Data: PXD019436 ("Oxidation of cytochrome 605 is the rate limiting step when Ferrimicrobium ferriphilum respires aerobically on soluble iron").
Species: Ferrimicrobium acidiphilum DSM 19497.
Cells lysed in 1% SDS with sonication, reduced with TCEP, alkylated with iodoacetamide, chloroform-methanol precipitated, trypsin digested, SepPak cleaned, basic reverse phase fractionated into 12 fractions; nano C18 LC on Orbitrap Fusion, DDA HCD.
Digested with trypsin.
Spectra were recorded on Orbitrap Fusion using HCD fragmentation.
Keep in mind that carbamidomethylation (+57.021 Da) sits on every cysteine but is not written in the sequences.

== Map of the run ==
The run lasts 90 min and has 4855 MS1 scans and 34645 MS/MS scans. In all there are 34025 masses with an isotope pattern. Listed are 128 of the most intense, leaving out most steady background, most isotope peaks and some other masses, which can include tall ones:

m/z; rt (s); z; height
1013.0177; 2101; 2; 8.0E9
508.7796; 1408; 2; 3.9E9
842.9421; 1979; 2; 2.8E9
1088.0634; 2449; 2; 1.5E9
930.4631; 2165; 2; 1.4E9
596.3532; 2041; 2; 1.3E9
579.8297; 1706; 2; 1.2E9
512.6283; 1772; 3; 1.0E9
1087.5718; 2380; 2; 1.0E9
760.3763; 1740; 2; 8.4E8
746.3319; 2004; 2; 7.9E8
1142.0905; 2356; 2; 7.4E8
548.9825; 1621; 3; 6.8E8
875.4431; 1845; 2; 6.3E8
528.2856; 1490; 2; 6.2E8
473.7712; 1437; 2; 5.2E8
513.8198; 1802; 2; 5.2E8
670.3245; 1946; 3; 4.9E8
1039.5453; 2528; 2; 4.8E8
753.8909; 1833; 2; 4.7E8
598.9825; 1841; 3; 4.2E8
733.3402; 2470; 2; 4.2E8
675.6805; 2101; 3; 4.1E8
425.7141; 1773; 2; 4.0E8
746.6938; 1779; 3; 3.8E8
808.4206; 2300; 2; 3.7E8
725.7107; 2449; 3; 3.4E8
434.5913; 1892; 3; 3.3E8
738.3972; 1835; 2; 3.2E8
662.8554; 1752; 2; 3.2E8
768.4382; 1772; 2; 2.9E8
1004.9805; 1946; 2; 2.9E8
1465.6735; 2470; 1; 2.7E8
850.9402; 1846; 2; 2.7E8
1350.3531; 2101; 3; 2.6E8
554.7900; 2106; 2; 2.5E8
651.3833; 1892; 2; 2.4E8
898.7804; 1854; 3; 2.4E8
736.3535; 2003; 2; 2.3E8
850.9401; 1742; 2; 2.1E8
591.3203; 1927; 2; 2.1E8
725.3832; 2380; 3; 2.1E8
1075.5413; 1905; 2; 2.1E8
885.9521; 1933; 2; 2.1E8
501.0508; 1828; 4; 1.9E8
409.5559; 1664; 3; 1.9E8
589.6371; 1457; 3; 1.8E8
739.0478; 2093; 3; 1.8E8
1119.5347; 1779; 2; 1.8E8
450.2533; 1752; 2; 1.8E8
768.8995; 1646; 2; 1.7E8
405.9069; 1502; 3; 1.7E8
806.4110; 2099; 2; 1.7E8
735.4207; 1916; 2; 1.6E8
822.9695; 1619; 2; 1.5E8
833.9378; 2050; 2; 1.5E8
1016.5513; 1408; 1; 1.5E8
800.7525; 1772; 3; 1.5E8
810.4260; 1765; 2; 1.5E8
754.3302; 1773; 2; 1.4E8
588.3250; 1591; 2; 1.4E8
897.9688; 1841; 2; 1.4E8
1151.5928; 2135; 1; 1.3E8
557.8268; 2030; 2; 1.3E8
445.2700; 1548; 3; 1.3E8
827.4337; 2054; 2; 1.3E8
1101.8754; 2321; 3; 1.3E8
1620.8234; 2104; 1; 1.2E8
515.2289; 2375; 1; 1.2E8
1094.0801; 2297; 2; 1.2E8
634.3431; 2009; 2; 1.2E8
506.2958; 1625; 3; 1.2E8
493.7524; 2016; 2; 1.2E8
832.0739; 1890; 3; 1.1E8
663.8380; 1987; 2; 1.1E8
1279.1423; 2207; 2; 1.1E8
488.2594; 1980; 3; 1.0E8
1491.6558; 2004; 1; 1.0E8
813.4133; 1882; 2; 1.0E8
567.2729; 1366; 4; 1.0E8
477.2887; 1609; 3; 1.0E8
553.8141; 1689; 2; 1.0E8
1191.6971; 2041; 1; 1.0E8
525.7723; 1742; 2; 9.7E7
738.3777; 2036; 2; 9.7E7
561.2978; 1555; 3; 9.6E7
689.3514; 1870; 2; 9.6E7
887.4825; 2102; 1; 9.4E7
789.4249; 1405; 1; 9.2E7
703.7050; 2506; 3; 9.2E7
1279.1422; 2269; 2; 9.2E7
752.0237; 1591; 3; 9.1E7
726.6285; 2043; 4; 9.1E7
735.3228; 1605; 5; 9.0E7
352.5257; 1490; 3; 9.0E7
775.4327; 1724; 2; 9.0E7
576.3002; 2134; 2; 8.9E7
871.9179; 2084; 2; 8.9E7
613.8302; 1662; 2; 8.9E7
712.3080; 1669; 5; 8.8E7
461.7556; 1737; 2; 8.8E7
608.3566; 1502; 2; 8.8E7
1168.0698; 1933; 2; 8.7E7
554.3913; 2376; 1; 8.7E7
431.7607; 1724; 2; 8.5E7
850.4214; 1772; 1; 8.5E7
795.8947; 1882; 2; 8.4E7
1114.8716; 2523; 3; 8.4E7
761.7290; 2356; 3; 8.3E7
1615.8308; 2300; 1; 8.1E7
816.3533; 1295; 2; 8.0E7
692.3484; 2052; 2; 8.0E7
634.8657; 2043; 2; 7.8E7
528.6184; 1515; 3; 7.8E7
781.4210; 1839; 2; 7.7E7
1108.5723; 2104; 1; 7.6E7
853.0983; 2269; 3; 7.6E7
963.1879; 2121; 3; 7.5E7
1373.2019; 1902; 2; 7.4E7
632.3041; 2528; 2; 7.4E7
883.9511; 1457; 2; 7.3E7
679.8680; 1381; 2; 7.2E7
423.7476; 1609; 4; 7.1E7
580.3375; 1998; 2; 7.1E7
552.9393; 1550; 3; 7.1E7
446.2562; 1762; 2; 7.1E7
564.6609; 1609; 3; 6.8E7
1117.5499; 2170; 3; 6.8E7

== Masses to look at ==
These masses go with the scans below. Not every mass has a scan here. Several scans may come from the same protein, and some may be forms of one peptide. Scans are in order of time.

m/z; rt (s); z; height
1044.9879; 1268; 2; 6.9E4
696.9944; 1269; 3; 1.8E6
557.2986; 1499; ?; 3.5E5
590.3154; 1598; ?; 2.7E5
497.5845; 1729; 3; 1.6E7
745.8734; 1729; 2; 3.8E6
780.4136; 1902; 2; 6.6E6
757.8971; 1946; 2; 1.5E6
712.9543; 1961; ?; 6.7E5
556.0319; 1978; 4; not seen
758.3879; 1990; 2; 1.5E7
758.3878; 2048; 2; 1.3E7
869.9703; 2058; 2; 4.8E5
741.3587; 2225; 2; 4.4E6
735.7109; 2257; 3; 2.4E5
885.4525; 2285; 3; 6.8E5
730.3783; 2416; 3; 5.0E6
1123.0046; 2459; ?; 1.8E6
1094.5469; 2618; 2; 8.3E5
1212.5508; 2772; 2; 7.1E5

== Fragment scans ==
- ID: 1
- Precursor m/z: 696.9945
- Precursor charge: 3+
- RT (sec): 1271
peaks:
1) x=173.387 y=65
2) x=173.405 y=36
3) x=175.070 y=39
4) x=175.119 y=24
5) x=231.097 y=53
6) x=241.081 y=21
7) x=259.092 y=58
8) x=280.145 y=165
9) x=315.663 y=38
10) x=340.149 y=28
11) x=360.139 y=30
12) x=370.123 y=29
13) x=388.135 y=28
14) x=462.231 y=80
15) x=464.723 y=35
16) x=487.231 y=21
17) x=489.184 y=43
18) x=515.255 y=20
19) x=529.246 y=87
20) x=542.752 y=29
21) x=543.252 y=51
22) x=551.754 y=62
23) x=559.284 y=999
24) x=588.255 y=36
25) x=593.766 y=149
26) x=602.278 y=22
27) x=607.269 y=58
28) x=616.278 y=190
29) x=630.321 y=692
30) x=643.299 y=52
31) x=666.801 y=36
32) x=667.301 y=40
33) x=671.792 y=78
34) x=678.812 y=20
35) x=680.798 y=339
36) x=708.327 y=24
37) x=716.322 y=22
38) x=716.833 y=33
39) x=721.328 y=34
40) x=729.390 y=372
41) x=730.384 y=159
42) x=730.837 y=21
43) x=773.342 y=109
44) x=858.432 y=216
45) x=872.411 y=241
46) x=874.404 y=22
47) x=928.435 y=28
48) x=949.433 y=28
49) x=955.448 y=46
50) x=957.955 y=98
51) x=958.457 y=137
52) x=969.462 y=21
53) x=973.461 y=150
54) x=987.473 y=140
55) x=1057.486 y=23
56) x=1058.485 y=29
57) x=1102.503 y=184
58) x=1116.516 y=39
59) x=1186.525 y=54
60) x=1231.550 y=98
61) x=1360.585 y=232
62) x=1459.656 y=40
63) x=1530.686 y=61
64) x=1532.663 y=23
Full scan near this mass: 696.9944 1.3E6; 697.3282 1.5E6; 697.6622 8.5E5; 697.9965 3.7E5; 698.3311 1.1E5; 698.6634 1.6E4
Best match: SSPSREEVTEEEVAPSAER - confident, 99%
Source protein: Prokaryotic ubiquitin-like protein Pup (pup, A0A0D8FYU2)
Explained peaks: 559.284 (y5); 630.321 (y6); 729.390 (y7); 680.798 (b12++); 872.411 (b8); 1360.585 (b12); 858.432 (y8); 616.278 (b11++); 1102.503 (b10); 280.145 (y5++); 973.461 (b9); 987.473 (y9); 958.457 (y17++ M+1); 773.342 (b7); 957.955 (y17++); 1231.550 (b11); 462.231 (y4); 671.792 (b12-H2O++); 551.754 (b10++); 1530.686 (b14); 259.092 (internal EE); 607.269 (b11-H2O++); 231.097 (internal TE); 955.448 (b9-H2O); 489.184 (internal TEEE); 1459.656 (b13); 175.070 (b2); 1116.516 (y10); 315.663 (y6++); 721.328 (b13-H2O++); 360.139 (internal TEE); 542.752 (b10-H2O++); 370.123 (internal EEE-H2O); 388.135 (internal EEE); 175.119 (y1); 969.462 (y9-H2O); 241.081 (internal EE-H2O); 487.231 (b9++); 515.255 (b5)

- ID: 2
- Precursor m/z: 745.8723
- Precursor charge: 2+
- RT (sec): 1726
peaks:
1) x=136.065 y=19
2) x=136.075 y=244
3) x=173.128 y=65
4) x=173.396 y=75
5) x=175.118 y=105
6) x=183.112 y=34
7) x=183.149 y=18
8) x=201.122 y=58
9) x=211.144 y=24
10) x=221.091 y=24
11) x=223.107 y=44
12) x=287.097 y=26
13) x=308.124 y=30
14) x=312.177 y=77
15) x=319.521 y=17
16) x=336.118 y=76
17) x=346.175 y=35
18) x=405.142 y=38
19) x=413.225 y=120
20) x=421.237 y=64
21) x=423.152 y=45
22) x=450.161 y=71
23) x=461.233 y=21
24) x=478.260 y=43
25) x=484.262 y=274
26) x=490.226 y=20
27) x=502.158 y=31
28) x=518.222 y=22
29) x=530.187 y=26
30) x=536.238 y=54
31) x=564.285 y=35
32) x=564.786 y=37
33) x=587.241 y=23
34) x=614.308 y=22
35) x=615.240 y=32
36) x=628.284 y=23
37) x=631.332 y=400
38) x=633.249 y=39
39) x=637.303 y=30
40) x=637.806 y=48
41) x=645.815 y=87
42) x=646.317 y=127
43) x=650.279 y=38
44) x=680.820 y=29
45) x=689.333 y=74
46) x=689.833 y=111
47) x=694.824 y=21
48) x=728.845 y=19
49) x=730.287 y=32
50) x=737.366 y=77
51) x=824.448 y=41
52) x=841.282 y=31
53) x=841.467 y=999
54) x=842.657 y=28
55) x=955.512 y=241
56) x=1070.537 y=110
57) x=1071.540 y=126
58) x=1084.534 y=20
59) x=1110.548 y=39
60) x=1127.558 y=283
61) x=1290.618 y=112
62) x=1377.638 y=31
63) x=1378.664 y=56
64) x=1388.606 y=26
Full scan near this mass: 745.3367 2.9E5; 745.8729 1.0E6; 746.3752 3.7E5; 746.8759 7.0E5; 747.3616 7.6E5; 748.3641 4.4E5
Best match: LSYGDNPIFATHR - confident, 99%
Source protein: 3-oxoacyl-[acyl-carrier-protein] synthase 2 (fabF2, A0A0D8FRM2)
Explained peaks: 841.467 (y7); 631.332 (y5); 1127.558 (y10); 484.262 (y4); 136.075 (immonium Y); 955.512 (y8); 646.317 (y11++ M+1); 1071.540 (y9 M+1); 413.225 (y3); 1290.618 (y11); 689.833 (y12++ M+1); 1070.537 (y9); 175.118 (y1); 645.815 (y11++); 312.177 (y2); 737.366 (p-NH3++); 336.118 (internal YGD); 689.333 (y12++); 450.161 (internal YGDN); 173.128 (a2); 421.237 (y7++); 201.122 (b2); 536.238 (b5); 423.152 (internal SYGD); 478.260 (y8++); 824.448 (y7-NH3); 633.249 (b6-NH3); 650.279 (b6); 564.786 (y10++ M+1); 564.285 (y10++); 346.175 (b3-H2O); 183.112 (b2-H2O); 1377.638 (y12); 308.124 (internal SYG); 637.303 (y11-NH3++); 680.820 (y12-NH3++); 287.097 (internal GDN); 221.091 (internal YG); 211.144 (internal PI); 518.222 (b5-H2O); 614.308 (y5-NH3); 183.149 (internal PI-CO)

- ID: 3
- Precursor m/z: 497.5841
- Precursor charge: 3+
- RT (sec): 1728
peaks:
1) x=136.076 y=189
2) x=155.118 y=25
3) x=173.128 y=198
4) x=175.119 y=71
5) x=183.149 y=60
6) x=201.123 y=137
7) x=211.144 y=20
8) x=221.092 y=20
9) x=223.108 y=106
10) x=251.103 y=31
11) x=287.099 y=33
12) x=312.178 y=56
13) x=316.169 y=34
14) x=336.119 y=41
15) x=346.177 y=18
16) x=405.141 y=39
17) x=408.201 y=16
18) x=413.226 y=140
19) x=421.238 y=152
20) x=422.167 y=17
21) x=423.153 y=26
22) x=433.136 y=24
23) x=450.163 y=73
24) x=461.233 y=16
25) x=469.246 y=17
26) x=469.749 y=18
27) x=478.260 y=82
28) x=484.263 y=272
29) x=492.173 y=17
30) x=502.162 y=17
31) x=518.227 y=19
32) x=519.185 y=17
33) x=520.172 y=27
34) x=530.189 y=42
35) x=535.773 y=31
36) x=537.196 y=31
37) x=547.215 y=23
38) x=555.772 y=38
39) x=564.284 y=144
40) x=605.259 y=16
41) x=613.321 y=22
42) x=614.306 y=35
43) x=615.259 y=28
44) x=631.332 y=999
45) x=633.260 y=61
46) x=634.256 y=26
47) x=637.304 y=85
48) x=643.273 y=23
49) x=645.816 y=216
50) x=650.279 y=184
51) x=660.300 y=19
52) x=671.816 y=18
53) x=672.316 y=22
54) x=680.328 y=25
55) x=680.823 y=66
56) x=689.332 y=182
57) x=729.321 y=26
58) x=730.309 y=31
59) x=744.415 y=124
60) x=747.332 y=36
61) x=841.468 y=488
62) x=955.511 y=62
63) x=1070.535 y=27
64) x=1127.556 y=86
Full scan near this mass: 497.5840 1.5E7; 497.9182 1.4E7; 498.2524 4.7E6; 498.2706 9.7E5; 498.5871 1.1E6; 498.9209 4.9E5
The same neutral mass as scan 2, at another charge and at about the same time. Shared peaks include that scan's y7++, y8, y8++, y9, y10, y10++, y11++ and y12++.
Best match: LSYGDNPIFATHR - confident, 99%
Source protein: 3-oxoacyl-[acyl-carrier-protein] synthase 2 (fabF2, A0A0D8FRM2)
Explained peaks: 631.332 (y5); 841.468 (y7); 484.263 (y4); 645.816 (y11++); 173.128 (a2); 136.076 (immonium Y); 650.279 (b6); 689.332 (y12++); 421.238 (y7++); 564.284 (y10++); 413.226 (y3); 201.123 (b2); 744.415 (y6); 223.108 (internal SY-CO); 1127.556 (y10); 637.304 (y11-NH3++); 478.260 (y8++); 450.163 (internal YGDN); 175.119 (y1); 680.823 (y12-NH3++); 955.511 (y8); 183.149 (internal PI-CO); 312.178 (y2); 336.119 (internal YGD); 555.772 (y10-NH3++); 747.332 (b7); 614.306 (y5-NH3); 316.169 (y5++); 287.099 (internal GDN); 251.103 (internal SY); 535.773 (y9++); 730.309 (b7-NH3); 1070.535 (y9); 423.153 (internal SYGD); 729.321 (b7-H2O); 680.328 (y12-H2O++); 613.321 (y5-H2O); 211.144 (internal PI); 221.092 (internal YG); 518.227 (b5-H2O); 469.749 (y8-NH3++); 346.177 (b3-H2O)

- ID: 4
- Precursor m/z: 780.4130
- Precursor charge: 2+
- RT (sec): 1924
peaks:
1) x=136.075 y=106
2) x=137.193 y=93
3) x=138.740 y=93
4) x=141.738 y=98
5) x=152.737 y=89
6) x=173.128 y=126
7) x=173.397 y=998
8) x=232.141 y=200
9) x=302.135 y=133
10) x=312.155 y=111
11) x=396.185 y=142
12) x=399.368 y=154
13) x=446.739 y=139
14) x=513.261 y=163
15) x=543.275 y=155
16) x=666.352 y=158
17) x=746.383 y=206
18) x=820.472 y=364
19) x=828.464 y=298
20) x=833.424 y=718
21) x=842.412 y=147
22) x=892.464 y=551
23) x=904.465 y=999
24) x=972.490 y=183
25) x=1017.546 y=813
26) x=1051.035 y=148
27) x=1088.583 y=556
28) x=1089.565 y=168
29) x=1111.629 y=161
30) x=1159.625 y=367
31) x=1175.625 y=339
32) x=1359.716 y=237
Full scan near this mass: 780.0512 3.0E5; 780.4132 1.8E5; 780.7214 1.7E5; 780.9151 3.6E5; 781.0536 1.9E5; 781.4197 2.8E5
Best match: VTEAAALASTQWVGR - confident, 99%
Source protein: Fructose-1,6-bisphosphatase (glpX, A0A0D8FX58)
Explained peaks: 904.465 (y8); 1017.546 (y9); 833.424 (y7); 1088.583 (y10); 1159.625 (y11); 1359.716 (y13); 746.383 (y6); 232.141 (y2); 543.275 (b6); 302.135 (internal TEA); 173.128 (a2); 312.155 (b3-H2O)

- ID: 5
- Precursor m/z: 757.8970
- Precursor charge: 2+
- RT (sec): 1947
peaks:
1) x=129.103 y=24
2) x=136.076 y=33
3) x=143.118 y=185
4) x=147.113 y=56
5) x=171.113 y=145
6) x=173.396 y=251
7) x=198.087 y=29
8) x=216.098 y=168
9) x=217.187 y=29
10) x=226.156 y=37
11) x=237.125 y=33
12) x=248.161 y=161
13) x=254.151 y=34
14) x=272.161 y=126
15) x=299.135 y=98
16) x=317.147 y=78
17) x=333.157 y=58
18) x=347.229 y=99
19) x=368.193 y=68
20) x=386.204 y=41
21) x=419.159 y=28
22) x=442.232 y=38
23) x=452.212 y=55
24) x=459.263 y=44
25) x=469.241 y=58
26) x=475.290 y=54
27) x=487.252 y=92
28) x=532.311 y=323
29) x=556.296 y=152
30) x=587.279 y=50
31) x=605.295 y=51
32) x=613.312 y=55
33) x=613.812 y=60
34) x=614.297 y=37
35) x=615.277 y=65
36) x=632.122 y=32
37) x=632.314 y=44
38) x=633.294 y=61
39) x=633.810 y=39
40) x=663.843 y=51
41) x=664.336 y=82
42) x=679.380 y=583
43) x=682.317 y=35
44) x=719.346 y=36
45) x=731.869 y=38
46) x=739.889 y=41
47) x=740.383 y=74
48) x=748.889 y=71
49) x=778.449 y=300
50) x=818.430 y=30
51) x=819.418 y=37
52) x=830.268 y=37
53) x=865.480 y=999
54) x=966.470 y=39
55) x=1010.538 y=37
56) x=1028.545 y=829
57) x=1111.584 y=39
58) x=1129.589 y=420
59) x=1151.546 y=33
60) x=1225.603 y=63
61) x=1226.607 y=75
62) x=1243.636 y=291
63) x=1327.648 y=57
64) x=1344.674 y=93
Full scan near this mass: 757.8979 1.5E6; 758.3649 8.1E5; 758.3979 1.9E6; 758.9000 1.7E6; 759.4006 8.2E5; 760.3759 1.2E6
Best match: GLTNTYSVFGQVTK - confident, 99%
Source protein: Peptidyl-prolyl cis-trans isomerase (cypB, A0A0D8FTG1)
Explained peaks: 865.480 (y8); 1028.545 (y9); 679.380 (y6); 1129.589 (y10); 532.311 (y5); 778.449 (y7); 1243.636 (y11); 143.118 (a2); 216.098 (internal TN); 248.161 (y2); 556.296 (y10-H2O++); 171.113 (b2); 272.161 (b3); 347.229 (y3); 299.135 (internal TNT-H2O); 1344.674 (y12); 487.252 (b5); 664.336 (y12-NH3++); 317.147 (internal TNT); 1226.607 (y11-NH3); 748.889 (p-H2O++); 368.193 (b4-H2O); 633.294 (b6-NH3); 613.812 (y11-NH3++); 333.157 (internal FGQ); 469.241 (b5-H2O); 1327.648 (y12-NH3); 147.113 (y1); 613.312 (y11-H2O++); 475.290 (y4); 663.843 (y12-H2O++); 386.204 (b4); 1111.584 (y10-H2O); 966.470 (b9-NH3); 1010.538 (y9-H2O); 719.346 (b7-H2O); 254.151 (b3-H2O); 136.076 (immonium Y); 1151.546 (b11-NH3); 198.087 (internal TN-H2O); 129.103 (y1-H2O)

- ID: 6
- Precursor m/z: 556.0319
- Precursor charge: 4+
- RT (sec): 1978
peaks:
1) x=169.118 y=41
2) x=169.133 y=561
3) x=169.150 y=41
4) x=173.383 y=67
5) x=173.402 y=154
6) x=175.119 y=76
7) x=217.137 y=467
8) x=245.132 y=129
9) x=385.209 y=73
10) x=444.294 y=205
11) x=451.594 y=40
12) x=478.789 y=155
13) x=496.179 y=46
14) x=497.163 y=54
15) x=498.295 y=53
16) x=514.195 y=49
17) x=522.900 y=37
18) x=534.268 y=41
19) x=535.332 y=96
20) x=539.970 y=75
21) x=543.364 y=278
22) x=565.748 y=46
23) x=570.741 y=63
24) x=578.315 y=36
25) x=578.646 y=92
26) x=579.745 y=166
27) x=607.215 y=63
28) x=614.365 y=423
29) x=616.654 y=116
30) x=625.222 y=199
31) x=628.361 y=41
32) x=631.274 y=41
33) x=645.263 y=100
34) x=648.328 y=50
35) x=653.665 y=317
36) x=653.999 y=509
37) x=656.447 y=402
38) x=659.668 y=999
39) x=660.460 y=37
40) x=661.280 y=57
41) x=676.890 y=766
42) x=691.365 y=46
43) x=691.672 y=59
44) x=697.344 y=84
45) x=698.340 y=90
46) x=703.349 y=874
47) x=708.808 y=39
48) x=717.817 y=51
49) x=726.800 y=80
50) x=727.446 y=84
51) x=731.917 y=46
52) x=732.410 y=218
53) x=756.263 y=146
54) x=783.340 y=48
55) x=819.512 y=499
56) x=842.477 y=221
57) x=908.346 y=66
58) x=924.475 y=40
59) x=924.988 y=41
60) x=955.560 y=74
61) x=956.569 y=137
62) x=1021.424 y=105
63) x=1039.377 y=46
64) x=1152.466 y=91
Best match: LMEDDHQPGELHYLVGIVR - confident, 99%
Source protein: PhoU domain-containing protein (FEAC_14930, A0A0D8FUD1)
Explained peaks: 659.668 (y17+++); 703.349 (y18+++); 676.890 (y12++); 819.512 (y7); 217.137 (a2); 656.447 (y6); 543.364 (y5); 732.410 (y13-NH3++); 444.294 (y4); 478.789 (y8++); 956.569 (y8); 245.132 (b2); 616.654 (y16+++); 535.332 (y9++); 1152.466 (b10); 175.119 (y1); 539.970 (y14+++); 497.163 (internal EDDH); 783.340 (b13++); 496.179 (internal DDHQ); 731.917 (y13-H2O++); 628.361 (y11++); 534.268 (internal PGELH); 924.475 (y16++); 451.594 (y12+++); 578.315 (y15+++)

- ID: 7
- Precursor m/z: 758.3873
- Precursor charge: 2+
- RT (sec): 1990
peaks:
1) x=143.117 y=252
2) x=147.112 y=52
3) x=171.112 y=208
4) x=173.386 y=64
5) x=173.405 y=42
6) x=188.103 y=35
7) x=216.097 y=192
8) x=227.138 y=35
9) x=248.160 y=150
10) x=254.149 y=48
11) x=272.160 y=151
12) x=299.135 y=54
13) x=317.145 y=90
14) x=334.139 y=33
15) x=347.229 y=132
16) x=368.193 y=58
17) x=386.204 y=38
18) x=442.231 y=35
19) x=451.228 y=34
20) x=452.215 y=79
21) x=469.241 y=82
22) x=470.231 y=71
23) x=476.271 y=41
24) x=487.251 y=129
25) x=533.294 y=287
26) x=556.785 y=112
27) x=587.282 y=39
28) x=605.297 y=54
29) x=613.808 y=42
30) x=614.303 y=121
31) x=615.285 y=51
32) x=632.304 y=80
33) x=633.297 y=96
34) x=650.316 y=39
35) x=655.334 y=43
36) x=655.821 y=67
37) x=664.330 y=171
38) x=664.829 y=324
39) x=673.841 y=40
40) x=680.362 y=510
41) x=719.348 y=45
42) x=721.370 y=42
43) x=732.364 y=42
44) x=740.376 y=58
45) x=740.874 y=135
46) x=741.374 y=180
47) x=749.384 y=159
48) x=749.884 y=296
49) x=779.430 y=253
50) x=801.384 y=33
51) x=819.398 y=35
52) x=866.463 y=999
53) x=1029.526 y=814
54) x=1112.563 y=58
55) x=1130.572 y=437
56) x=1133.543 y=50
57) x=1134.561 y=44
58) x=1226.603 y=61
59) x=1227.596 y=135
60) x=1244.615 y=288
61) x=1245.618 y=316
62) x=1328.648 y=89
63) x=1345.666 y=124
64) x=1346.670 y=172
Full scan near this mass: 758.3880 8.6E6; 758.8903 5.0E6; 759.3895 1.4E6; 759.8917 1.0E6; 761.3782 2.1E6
Against scan 5, this peptide measures about 0.98 Da heavier. Shared peaks include that scan's b2, b3, b4, b5, y1, y2 and y3. Moved by the same mass: that scan's y4 to 476.271, y5 to 533.294, y6 to 680.362, y7 to 779.430, y8 to 866.463.
Best match: GLTNTYSVFGQ(deam)VTK - confident, 99%
Source protein: Peptidyl-prolyl cis-trans isomerase (cypB, A0A0D8FTG1)
Explained peaks: 866.463 (y8); 1029.526 (y9); 680.362 (y6); 1130.572 (y10); 1245.618 (y11 M+1); 1244.615 (y11); 533.294 (y5); 779.430 (y7); 143.117 (a2); 171.112 (b2); 216.097 (internal TN); 1346.670 (y12 M+1); 664.330 (y12-H2O++); 749.384 (p-H2O++); 272.160 (b3); 248.160 (y2); 1227.596 (y11-NH3); 347.229 (y3); 487.251 (b5); 1345.666 (y12); 614.303 (y11-NH3++); 556.785 (y10-H2O++); 317.145 (internal TNT); 1328.648 (y12-NH3); 469.241 (b5-H2O); 632.304 (b6-H2O); 1226.603 (y11-H2O); 368.193 (b4-H2O); 1112.563 (y10-H2O); 299.135 (internal TNT-H2O); 147.112 (y1); 254.149 (b3-H2O); 613.808 (y11-H2O++); 721.370 (y13-NH3++); 476.271 (y4); 650.316 (b6); 386.204 (b4); 188.103 (internal TN-CO); 334.139 (internal FGQ(deam))

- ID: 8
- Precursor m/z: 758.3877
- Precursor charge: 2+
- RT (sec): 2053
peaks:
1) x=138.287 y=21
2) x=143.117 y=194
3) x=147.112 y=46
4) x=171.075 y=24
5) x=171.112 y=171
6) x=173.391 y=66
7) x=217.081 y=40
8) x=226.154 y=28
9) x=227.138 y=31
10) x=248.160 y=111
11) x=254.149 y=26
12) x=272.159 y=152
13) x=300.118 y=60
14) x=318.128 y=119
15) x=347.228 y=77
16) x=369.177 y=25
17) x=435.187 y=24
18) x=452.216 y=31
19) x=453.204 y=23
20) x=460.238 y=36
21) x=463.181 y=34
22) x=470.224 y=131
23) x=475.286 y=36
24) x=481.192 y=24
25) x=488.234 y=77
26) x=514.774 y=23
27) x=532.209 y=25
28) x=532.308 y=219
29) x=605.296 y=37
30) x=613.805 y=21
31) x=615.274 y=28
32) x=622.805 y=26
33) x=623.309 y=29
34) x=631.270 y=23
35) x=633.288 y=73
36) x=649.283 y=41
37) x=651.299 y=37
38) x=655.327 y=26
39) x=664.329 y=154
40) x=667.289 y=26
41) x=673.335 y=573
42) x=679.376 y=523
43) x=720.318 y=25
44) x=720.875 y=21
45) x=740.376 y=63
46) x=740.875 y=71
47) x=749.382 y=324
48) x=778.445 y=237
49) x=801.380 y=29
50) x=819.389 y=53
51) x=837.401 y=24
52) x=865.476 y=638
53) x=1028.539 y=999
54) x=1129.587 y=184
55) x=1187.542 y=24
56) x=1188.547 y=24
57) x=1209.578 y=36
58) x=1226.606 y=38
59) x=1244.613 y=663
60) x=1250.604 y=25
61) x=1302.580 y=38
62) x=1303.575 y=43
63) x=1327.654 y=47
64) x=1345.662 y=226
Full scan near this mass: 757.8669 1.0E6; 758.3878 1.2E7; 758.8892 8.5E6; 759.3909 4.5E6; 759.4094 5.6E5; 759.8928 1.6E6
The same precursor as scan 7. A modification may sit on another residue here, which would move the fragments between the two sites. The peaks in common include scan 7's b2, b3, y1, y2, y3, y11 and y12.
Best match: GLTN(deam)TYSVFGQVTK - confident, 99%
Source protein: Peptidyl-prolyl cis-trans isomerase (cypB, A0A0D8FTG1)
Explained peaks: 1028.539 (y9); 1244.613 (y11); 865.476 (y8); 673.335 (y12++); 679.376 (y6); 749.382 (p-H2O++); 778.445 (y7); 1345.662 (y12); 532.308 (y5); 143.117 (a2); 1129.587 (y10); 171.112 (b2); 664.329 (y12-H2O++); 272.159 (b3); 470.224 (b5-H2O); 318.128 (internal TN(deam)T); 248.160 (y2); 488.234 (b5); 347.228 (y3); 633.288 (b6-H2O); 300.118 (internal TN(deam)T-H2O); 819.389 (b8-H2O); 1327.654 (y12-H2O); 147.112 (y1); 217.081 (internal TN(deam)); 1226.606 (y11-H2O); 651.299 (b6); 460.238 (a5); 475.286 (y4); 623.309 (y11++ M+1); 622.805 (y11++); 254.149 (b3-H2O); 1250.604 (b12-H2O); 720.318 (b7-H2O); 369.177 (b4-H2O); 481.192 (internal TN(deam)TY); 837.401 (b8); 514.774 (y9++); 720.875 (y13-H2O++); 613.805 (y11-H2O++)

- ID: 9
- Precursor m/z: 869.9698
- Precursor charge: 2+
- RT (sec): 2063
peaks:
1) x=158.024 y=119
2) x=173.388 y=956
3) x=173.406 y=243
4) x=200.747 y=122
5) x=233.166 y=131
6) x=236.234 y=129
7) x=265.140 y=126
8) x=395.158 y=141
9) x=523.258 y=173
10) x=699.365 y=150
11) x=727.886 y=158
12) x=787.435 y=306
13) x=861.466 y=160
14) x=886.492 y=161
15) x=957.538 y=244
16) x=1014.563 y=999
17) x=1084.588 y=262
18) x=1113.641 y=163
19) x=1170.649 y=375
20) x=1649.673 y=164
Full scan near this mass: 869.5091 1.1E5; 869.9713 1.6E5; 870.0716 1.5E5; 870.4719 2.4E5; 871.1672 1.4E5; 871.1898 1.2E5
Best match: LATGPEGVGAVSLDLSPR - fairly confident, 90%
Source protein: Fructose-1,6-bisphosphatase (glpX, A0A0D8FX58)
Explained peaks: 1014.563 (y10); 1170.649 (y12); 787.435 (y7); 957.538 (y9); 1113.641 (y11); 886.492 (y8); 861.466 (p-NH3++)

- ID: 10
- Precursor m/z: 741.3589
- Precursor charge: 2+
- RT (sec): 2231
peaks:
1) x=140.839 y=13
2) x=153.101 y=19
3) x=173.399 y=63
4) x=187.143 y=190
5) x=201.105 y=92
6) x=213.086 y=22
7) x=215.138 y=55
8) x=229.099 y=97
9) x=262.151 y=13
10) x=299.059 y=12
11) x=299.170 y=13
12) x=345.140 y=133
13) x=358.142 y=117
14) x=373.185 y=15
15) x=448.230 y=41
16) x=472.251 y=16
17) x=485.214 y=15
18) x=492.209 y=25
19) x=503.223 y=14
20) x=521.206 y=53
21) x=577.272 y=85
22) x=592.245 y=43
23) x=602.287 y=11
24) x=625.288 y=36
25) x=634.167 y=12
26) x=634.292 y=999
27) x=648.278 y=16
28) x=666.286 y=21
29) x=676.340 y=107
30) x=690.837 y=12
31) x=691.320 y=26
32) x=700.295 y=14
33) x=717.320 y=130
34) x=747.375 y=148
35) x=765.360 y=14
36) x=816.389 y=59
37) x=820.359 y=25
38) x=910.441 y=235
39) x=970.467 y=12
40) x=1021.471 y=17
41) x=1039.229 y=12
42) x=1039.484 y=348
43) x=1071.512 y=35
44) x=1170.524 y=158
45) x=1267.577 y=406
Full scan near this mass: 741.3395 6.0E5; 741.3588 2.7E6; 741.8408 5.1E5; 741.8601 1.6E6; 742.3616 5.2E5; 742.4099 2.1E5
Best match: TLPMEYAVEWSR - confident, 99%
Source protein: FeS cluster assembly protein SufB (sufB, A0A0D8FY05)
Explained peaks: 634.292 (y10++); 1267.577 (y10); 1039.484 (y8); 910.441 (y7); 187.143 (a2); 1170.524 (y9); 747.375 (y6); 717.320 (b6-H2O); 358.142 (internal PME); 676.340 (y5); 229.099 (internal PM); 201.105 (internal PM-CO); 577.272 (y4); 215.138 (b2); 521.206 (internal PMEY); 592.245 (internal PMEYA); 448.230 (y3); 625.288 (y10-H2O++); 1021.471 (y8-H2O); 262.151 (y2); 690.837 (y11++)

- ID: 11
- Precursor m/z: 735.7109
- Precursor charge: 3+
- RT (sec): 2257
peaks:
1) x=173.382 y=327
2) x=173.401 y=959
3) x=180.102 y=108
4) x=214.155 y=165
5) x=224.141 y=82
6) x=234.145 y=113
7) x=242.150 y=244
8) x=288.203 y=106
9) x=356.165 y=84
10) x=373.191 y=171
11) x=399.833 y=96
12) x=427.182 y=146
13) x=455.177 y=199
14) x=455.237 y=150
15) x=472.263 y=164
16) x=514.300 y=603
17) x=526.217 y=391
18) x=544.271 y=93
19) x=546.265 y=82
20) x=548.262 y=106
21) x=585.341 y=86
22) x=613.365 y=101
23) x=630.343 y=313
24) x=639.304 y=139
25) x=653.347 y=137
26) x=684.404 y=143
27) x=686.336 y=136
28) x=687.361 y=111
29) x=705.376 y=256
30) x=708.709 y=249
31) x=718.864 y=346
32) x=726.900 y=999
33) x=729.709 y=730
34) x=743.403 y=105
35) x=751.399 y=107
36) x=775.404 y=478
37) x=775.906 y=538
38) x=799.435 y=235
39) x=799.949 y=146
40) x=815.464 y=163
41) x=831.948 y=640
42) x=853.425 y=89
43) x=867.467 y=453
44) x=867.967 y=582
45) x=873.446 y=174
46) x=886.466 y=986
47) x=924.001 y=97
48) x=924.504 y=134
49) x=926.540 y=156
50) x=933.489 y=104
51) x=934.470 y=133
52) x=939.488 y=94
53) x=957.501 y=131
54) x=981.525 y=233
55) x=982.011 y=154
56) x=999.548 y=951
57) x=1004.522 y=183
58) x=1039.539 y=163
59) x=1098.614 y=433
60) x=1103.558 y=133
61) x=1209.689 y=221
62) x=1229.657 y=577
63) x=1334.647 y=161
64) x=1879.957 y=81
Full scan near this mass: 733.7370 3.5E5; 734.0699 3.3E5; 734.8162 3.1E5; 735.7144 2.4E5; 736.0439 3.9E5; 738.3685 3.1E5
Best match: QDDLALLMTLEM(ox)GKPVAESK - fairly confident, 90%; else QDDLALLM(ox)TLEMGKPVAESK - doubtful, 10%
Source protein: Succinate-semialdehyde dehydrogenase [NADP(+)] GabD (gabD2, A0A0D8FTL2)
Explained peaks (top candidate): 886.466 (b16++); 729.709 (p-H2O+++); 831.948 (y15++); 867.967 (y16++ M+1); 775.906 (y14++ M+1); 775.404 (y14++); 867.467 (y16++); 526.217 (b5-NH3); 718.864 (y13++); 630.343 (y6); 981.525 (y18++); 455.177 (b4-NH3); 815.464 (y8); 799.949 (y15-CH4SO++); 639.304 (b6-NH3); 653.347 (y12++); 924.504 (y17++ M+1); 234.145 (y2); 751.399 (b7-H2O); 743.403 (y14-CH4SO++); 924.001 (y17++); 546.265 (y10++)

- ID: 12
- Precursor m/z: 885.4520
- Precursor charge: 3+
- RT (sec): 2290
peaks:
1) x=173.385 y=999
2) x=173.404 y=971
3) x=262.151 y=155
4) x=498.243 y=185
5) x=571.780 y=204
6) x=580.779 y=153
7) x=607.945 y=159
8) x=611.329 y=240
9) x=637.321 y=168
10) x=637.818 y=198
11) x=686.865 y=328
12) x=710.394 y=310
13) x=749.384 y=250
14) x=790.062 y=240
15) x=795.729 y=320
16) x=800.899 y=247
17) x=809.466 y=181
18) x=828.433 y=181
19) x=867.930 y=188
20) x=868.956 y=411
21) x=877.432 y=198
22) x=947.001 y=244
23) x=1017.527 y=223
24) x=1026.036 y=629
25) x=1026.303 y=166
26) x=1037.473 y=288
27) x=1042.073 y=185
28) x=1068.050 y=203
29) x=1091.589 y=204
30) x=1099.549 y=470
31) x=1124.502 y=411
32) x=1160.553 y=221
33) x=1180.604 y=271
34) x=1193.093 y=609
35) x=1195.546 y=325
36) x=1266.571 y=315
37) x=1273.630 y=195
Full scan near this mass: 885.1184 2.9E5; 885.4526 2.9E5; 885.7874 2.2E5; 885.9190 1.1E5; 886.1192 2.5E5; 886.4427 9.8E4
Best match: VAVWM(ox)GTGVGGLESLENQVVIGHER picked at isotope +1 - fairly confident, 90%
Source protein: 3-oxoacyl-[acyl-carrier-protein] synthase 2 (fabF2, A0A0D8FRM2)
Explained peaks: 1026.036 (y20++); 1099.549 (y21++); 868.956 (y16++); 710.394 (y6); 1180.604 (y10); 947.001 (y18++); 611.329 (y5); 1017.527 (y20-NH3++); 1273.630 (b13); 498.243 (y4); 809.466 (y7)

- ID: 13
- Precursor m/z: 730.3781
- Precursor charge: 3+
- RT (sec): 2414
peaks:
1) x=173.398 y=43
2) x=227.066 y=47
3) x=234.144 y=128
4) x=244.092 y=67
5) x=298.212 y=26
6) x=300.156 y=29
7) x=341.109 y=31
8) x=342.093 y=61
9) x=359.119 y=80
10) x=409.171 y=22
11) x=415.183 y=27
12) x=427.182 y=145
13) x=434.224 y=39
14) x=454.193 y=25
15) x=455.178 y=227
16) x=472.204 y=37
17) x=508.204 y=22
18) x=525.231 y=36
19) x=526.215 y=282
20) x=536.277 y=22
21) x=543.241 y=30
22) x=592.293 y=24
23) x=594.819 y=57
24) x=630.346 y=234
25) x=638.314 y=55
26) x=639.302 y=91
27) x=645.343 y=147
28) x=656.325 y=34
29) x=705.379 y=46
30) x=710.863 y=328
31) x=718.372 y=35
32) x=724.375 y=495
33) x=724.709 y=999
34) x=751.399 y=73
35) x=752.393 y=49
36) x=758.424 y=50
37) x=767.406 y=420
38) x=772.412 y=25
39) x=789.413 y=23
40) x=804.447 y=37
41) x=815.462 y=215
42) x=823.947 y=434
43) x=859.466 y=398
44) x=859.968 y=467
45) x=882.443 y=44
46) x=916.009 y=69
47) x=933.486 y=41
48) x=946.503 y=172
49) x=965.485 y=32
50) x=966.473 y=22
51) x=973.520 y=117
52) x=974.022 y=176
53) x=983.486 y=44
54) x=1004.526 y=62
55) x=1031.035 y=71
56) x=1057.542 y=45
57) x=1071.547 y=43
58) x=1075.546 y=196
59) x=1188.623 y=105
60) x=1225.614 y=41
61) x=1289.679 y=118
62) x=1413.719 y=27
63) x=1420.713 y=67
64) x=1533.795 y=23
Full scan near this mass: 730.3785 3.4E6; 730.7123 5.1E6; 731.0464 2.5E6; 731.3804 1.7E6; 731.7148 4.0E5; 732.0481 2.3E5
Relative to scan 11, this peptide measures about 16.00 Da lighter. Recurring here: that scan's y2, y6 and y8. Moved by the same mass, divided by the ion's charge: that scan's y12++ to 645.343, y13++ to 710.863, y14++ to 767.406, y15++ to 823.947, y16++ to 859.466.
Best match: QDDLALLMTLEMGKPVAESK - confident, 99%
Source protein: Succinate-semialdehyde dehydrogenase [NADP(+)] GabD (gabD2, A0A0D8FTL2)
Explained peaks: 724.709 (p-NH3+++); 724.375 (p-H2O+++); 859.968 (y16++ M+1); 823.947 (y15++); 767.406 (y14++); 859.466 (y16++); 710.863 (y13++); 526.215 (b5-NH3); 630.346 (y6); 455.178 (b4-NH3); 815.462 (y8); 1075.546 (y10); 974.022 (y18++ M+1); 946.503 (y9); 645.343 (y12++); 234.144 (y2); 1289.679 (y12); 973.520 (y18++); 1188.623 (y11); 639.302 (b6-NH3); 359.119 (b3); 751.399 (b7-H2O); 1031.035 (y19++); 916.009 (y17++); 244.092 (b2); 1420.713 (y13); 342.093 (b3-NH3); 594.819 (y11++); 638.314 (b6-H2O); 227.066 (b2-NH3); 1057.542 (y10-H2O); 983.486 (b9-H2O); 882.443 (b8-H2O); 1225.614 (b11-H2O); 434.224 (y4); 472.204 (b4); 525.231 (b5-H2O); 656.325 (b6); 341.109 (b3-H2O); 543.241 (b5); 300.156 (internal DLA); 415.183 (internal DDLA); 298.212 (internal LAL); 454.193 (b4-H2O); 1533.795 (y14)

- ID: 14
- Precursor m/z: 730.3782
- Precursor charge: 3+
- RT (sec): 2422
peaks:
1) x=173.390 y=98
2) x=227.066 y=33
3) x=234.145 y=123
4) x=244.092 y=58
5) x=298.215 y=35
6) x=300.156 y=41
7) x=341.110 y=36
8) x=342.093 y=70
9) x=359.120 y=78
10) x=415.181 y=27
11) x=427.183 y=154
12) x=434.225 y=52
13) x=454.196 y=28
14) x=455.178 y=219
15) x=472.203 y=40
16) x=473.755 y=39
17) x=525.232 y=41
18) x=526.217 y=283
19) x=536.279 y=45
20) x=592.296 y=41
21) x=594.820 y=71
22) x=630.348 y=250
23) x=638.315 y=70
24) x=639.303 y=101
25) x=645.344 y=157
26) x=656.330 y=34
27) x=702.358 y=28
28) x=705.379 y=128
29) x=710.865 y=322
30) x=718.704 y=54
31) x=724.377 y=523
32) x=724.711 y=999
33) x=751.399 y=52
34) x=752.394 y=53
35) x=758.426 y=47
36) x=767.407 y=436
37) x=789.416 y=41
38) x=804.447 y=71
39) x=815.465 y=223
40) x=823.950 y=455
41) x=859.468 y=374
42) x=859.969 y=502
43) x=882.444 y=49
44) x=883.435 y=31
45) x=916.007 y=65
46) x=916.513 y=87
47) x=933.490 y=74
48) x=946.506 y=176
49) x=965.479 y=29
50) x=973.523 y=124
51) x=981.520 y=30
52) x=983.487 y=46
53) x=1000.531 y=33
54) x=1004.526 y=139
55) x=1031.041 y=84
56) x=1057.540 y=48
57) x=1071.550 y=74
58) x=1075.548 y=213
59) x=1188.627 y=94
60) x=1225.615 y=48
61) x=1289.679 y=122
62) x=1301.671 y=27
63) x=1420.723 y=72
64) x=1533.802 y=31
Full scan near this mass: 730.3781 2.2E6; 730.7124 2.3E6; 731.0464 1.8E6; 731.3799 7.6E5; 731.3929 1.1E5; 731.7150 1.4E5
The same precursor as scan 13 and at about the same time. Recurring here: scan 13's y13++, y14, y14++, y15++, y16++, y17++, y18++ and y19++.
Best match: QDDLALLMTLEMGKPVAESK - confident, 99%
Source protein: Succinate-semialdehyde dehydrogenase [NADP(+)] GabD (gabD2, A0A0D8FTL2)
Explained peaks: 724.711 (p-NH3+++); 724.377 (p-H2O+++); 859.969 (y16++ M+1); 823.950 (y15++); 767.407 (y14++); 859.468 (y16++); 710.865 (y13++); 526.217 (b5-NH3); 630.348 (y6); 815.465 (y8); 455.178 (b4-NH3); 1075.548 (y10); 946.506 (y9); 645.344 (y12++); 973.523 (y18++); 234.145 (y2); 1289.679 (y12); 639.303 (b6-NH3); 1188.627 (y11); 916.513 (y17++ M+1); 1031.041 (y19++); 359.120 (b3); 1420.723 (y13); 594.820 (y11++); 638.315 (b6-H2O); 342.093 (b3-NH3); 916.007 (y17++); 244.092 (b2); 434.225 (y4); 751.399 (b7-H2O); 882.444 (b8-H2O); 1057.540 (y10-H2O); 1225.615 (b11-H2O); 983.487 (b9-H2O); 300.156 (internal DLA); 525.232 (b5-H2O); 472.203 (b4); 473.755 (y9++); 341.110 (b3-H2O); 298.215 (internal LAL); 656.330 (b6); 227.066 (b2-NH3); 1533.802 (y14); 702.358 (y13-NH3++); 454.196 (b4-H2O); 415.181 (internal DDLA)

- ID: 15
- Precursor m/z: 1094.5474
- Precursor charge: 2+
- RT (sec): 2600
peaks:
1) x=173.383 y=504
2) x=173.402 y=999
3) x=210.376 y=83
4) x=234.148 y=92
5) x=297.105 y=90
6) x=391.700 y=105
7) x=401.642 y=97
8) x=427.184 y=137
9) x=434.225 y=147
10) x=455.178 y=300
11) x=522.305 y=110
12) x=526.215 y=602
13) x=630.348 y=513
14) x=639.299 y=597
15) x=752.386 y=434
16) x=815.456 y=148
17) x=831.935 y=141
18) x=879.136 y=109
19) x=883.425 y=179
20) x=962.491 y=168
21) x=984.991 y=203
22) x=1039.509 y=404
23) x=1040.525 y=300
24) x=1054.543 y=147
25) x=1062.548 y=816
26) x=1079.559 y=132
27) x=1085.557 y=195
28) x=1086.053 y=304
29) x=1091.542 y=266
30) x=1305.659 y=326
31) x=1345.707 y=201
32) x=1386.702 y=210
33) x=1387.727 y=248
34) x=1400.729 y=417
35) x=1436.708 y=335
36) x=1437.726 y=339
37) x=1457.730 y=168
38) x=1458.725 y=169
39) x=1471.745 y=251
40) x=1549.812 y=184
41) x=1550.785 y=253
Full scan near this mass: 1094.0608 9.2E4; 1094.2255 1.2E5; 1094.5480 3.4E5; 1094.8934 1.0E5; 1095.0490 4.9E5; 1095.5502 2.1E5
Against scan 11, the neutral mass is about 17.03 Da lighter. The peaks in common include scan 11's y2, y6, y8 and y15++.
Best match: (pyro)-QDDLALLMTLEM(ox)GKPVAESK - confident, 99%
Source protein: Succinate-semialdehyde dehydrogenase [NADP(+)] GabD (gabD2, A0A0D8FTL2)
Explained peaks: 1062.548 (p-CH4SO++); 526.215 (b5); 639.299 (b6); 630.348 (y6); 752.386 (b7); 1436.708 (y13); 1305.659 (y12); 1086.053 (p-NH3++); 455.178 (b4); 1091.542 (y10); 1085.557 (p-H2O++); 1549.812 (y14); 883.425 (b8); 962.491 (y9); 815.456 (y8); 434.225 (y4); 831.935 (y15++); 427.184 (a4); 1079.559 (b10-H2O); 234.148 (y2)

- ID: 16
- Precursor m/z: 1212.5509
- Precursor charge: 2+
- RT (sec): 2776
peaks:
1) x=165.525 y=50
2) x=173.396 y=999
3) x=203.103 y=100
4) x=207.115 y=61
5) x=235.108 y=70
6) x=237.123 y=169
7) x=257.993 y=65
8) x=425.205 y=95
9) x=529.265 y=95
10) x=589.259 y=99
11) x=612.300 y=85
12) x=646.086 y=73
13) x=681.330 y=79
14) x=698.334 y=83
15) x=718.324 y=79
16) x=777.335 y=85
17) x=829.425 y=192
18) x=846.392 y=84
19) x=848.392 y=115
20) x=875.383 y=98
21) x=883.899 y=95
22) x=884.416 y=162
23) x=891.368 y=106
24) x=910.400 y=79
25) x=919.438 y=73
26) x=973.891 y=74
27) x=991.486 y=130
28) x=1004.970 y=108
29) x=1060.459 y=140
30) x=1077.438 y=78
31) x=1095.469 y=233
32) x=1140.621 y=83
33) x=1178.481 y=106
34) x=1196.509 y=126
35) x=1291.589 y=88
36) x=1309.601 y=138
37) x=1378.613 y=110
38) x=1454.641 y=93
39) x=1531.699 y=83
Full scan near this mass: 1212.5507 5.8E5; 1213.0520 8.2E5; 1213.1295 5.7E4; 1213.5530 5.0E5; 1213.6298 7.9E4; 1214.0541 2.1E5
Best match: none found

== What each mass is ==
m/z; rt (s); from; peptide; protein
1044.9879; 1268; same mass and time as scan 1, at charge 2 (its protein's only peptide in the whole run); SSPSREEVTEEEVAPSAER; pup (rests on one peptide)
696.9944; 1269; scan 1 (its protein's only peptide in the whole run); SSPSREEVTEEEVAPSAER; pup (rests on one peptide)
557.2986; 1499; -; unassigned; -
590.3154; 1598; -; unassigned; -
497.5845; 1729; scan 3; LSYGDNPIFATHR; fabF2
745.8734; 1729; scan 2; LSYGDNPIFATHR; fabF2
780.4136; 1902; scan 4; VTEAAALASTQWVGR; glpX
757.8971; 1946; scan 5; GLTNTYSVFGQVTK; cypB
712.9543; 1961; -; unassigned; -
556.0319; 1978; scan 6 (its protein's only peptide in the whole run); LMEDDHQPGELHYLVGIVR; PhoU domain-containing protein (A0A0D8FUD1) (rests on one peptide)
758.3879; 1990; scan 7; GLTNTYSVFGQ(deam)VTK; cypB
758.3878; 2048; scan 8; GLTN(deam)TYSVFGQVTK; cypB
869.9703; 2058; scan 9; LATGPEGVGAVSLDLSPR; glpX
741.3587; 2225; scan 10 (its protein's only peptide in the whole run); TLPMEYAVEWSR; sufB (rests on one peptide)
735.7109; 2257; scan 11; QDDLALLMTLEM(ox)GKPVAESK (site uncertain); gabD2
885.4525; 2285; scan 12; VAVWM(ox)GTGVGGLESLENQVVIGHER picked at isotope +1; fabF2
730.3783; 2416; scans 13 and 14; QDDLALLMTLEMGKPVAESK; gabD2
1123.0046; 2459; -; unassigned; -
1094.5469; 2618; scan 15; (pyro)-QDDLALLMTLEM(ox)GKPVAESK; gabD2
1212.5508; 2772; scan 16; unassigned; -

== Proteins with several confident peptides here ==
- Scans 2, 3 and 12: 2 peptides of 3-oxoacyl-[acyl-carrier-protein] synthase 2 (fabF2, A0A0D8FRM2). These scans cover residues 3-15 and 94-118 of its 400 residues.
- Scans 4 and 9: 2 peptides of Fructose-1,6-bisphosphatase (glpX, A0A0D8FX58). These scans cover residues 18-32 and 130-147 of its 328 residues.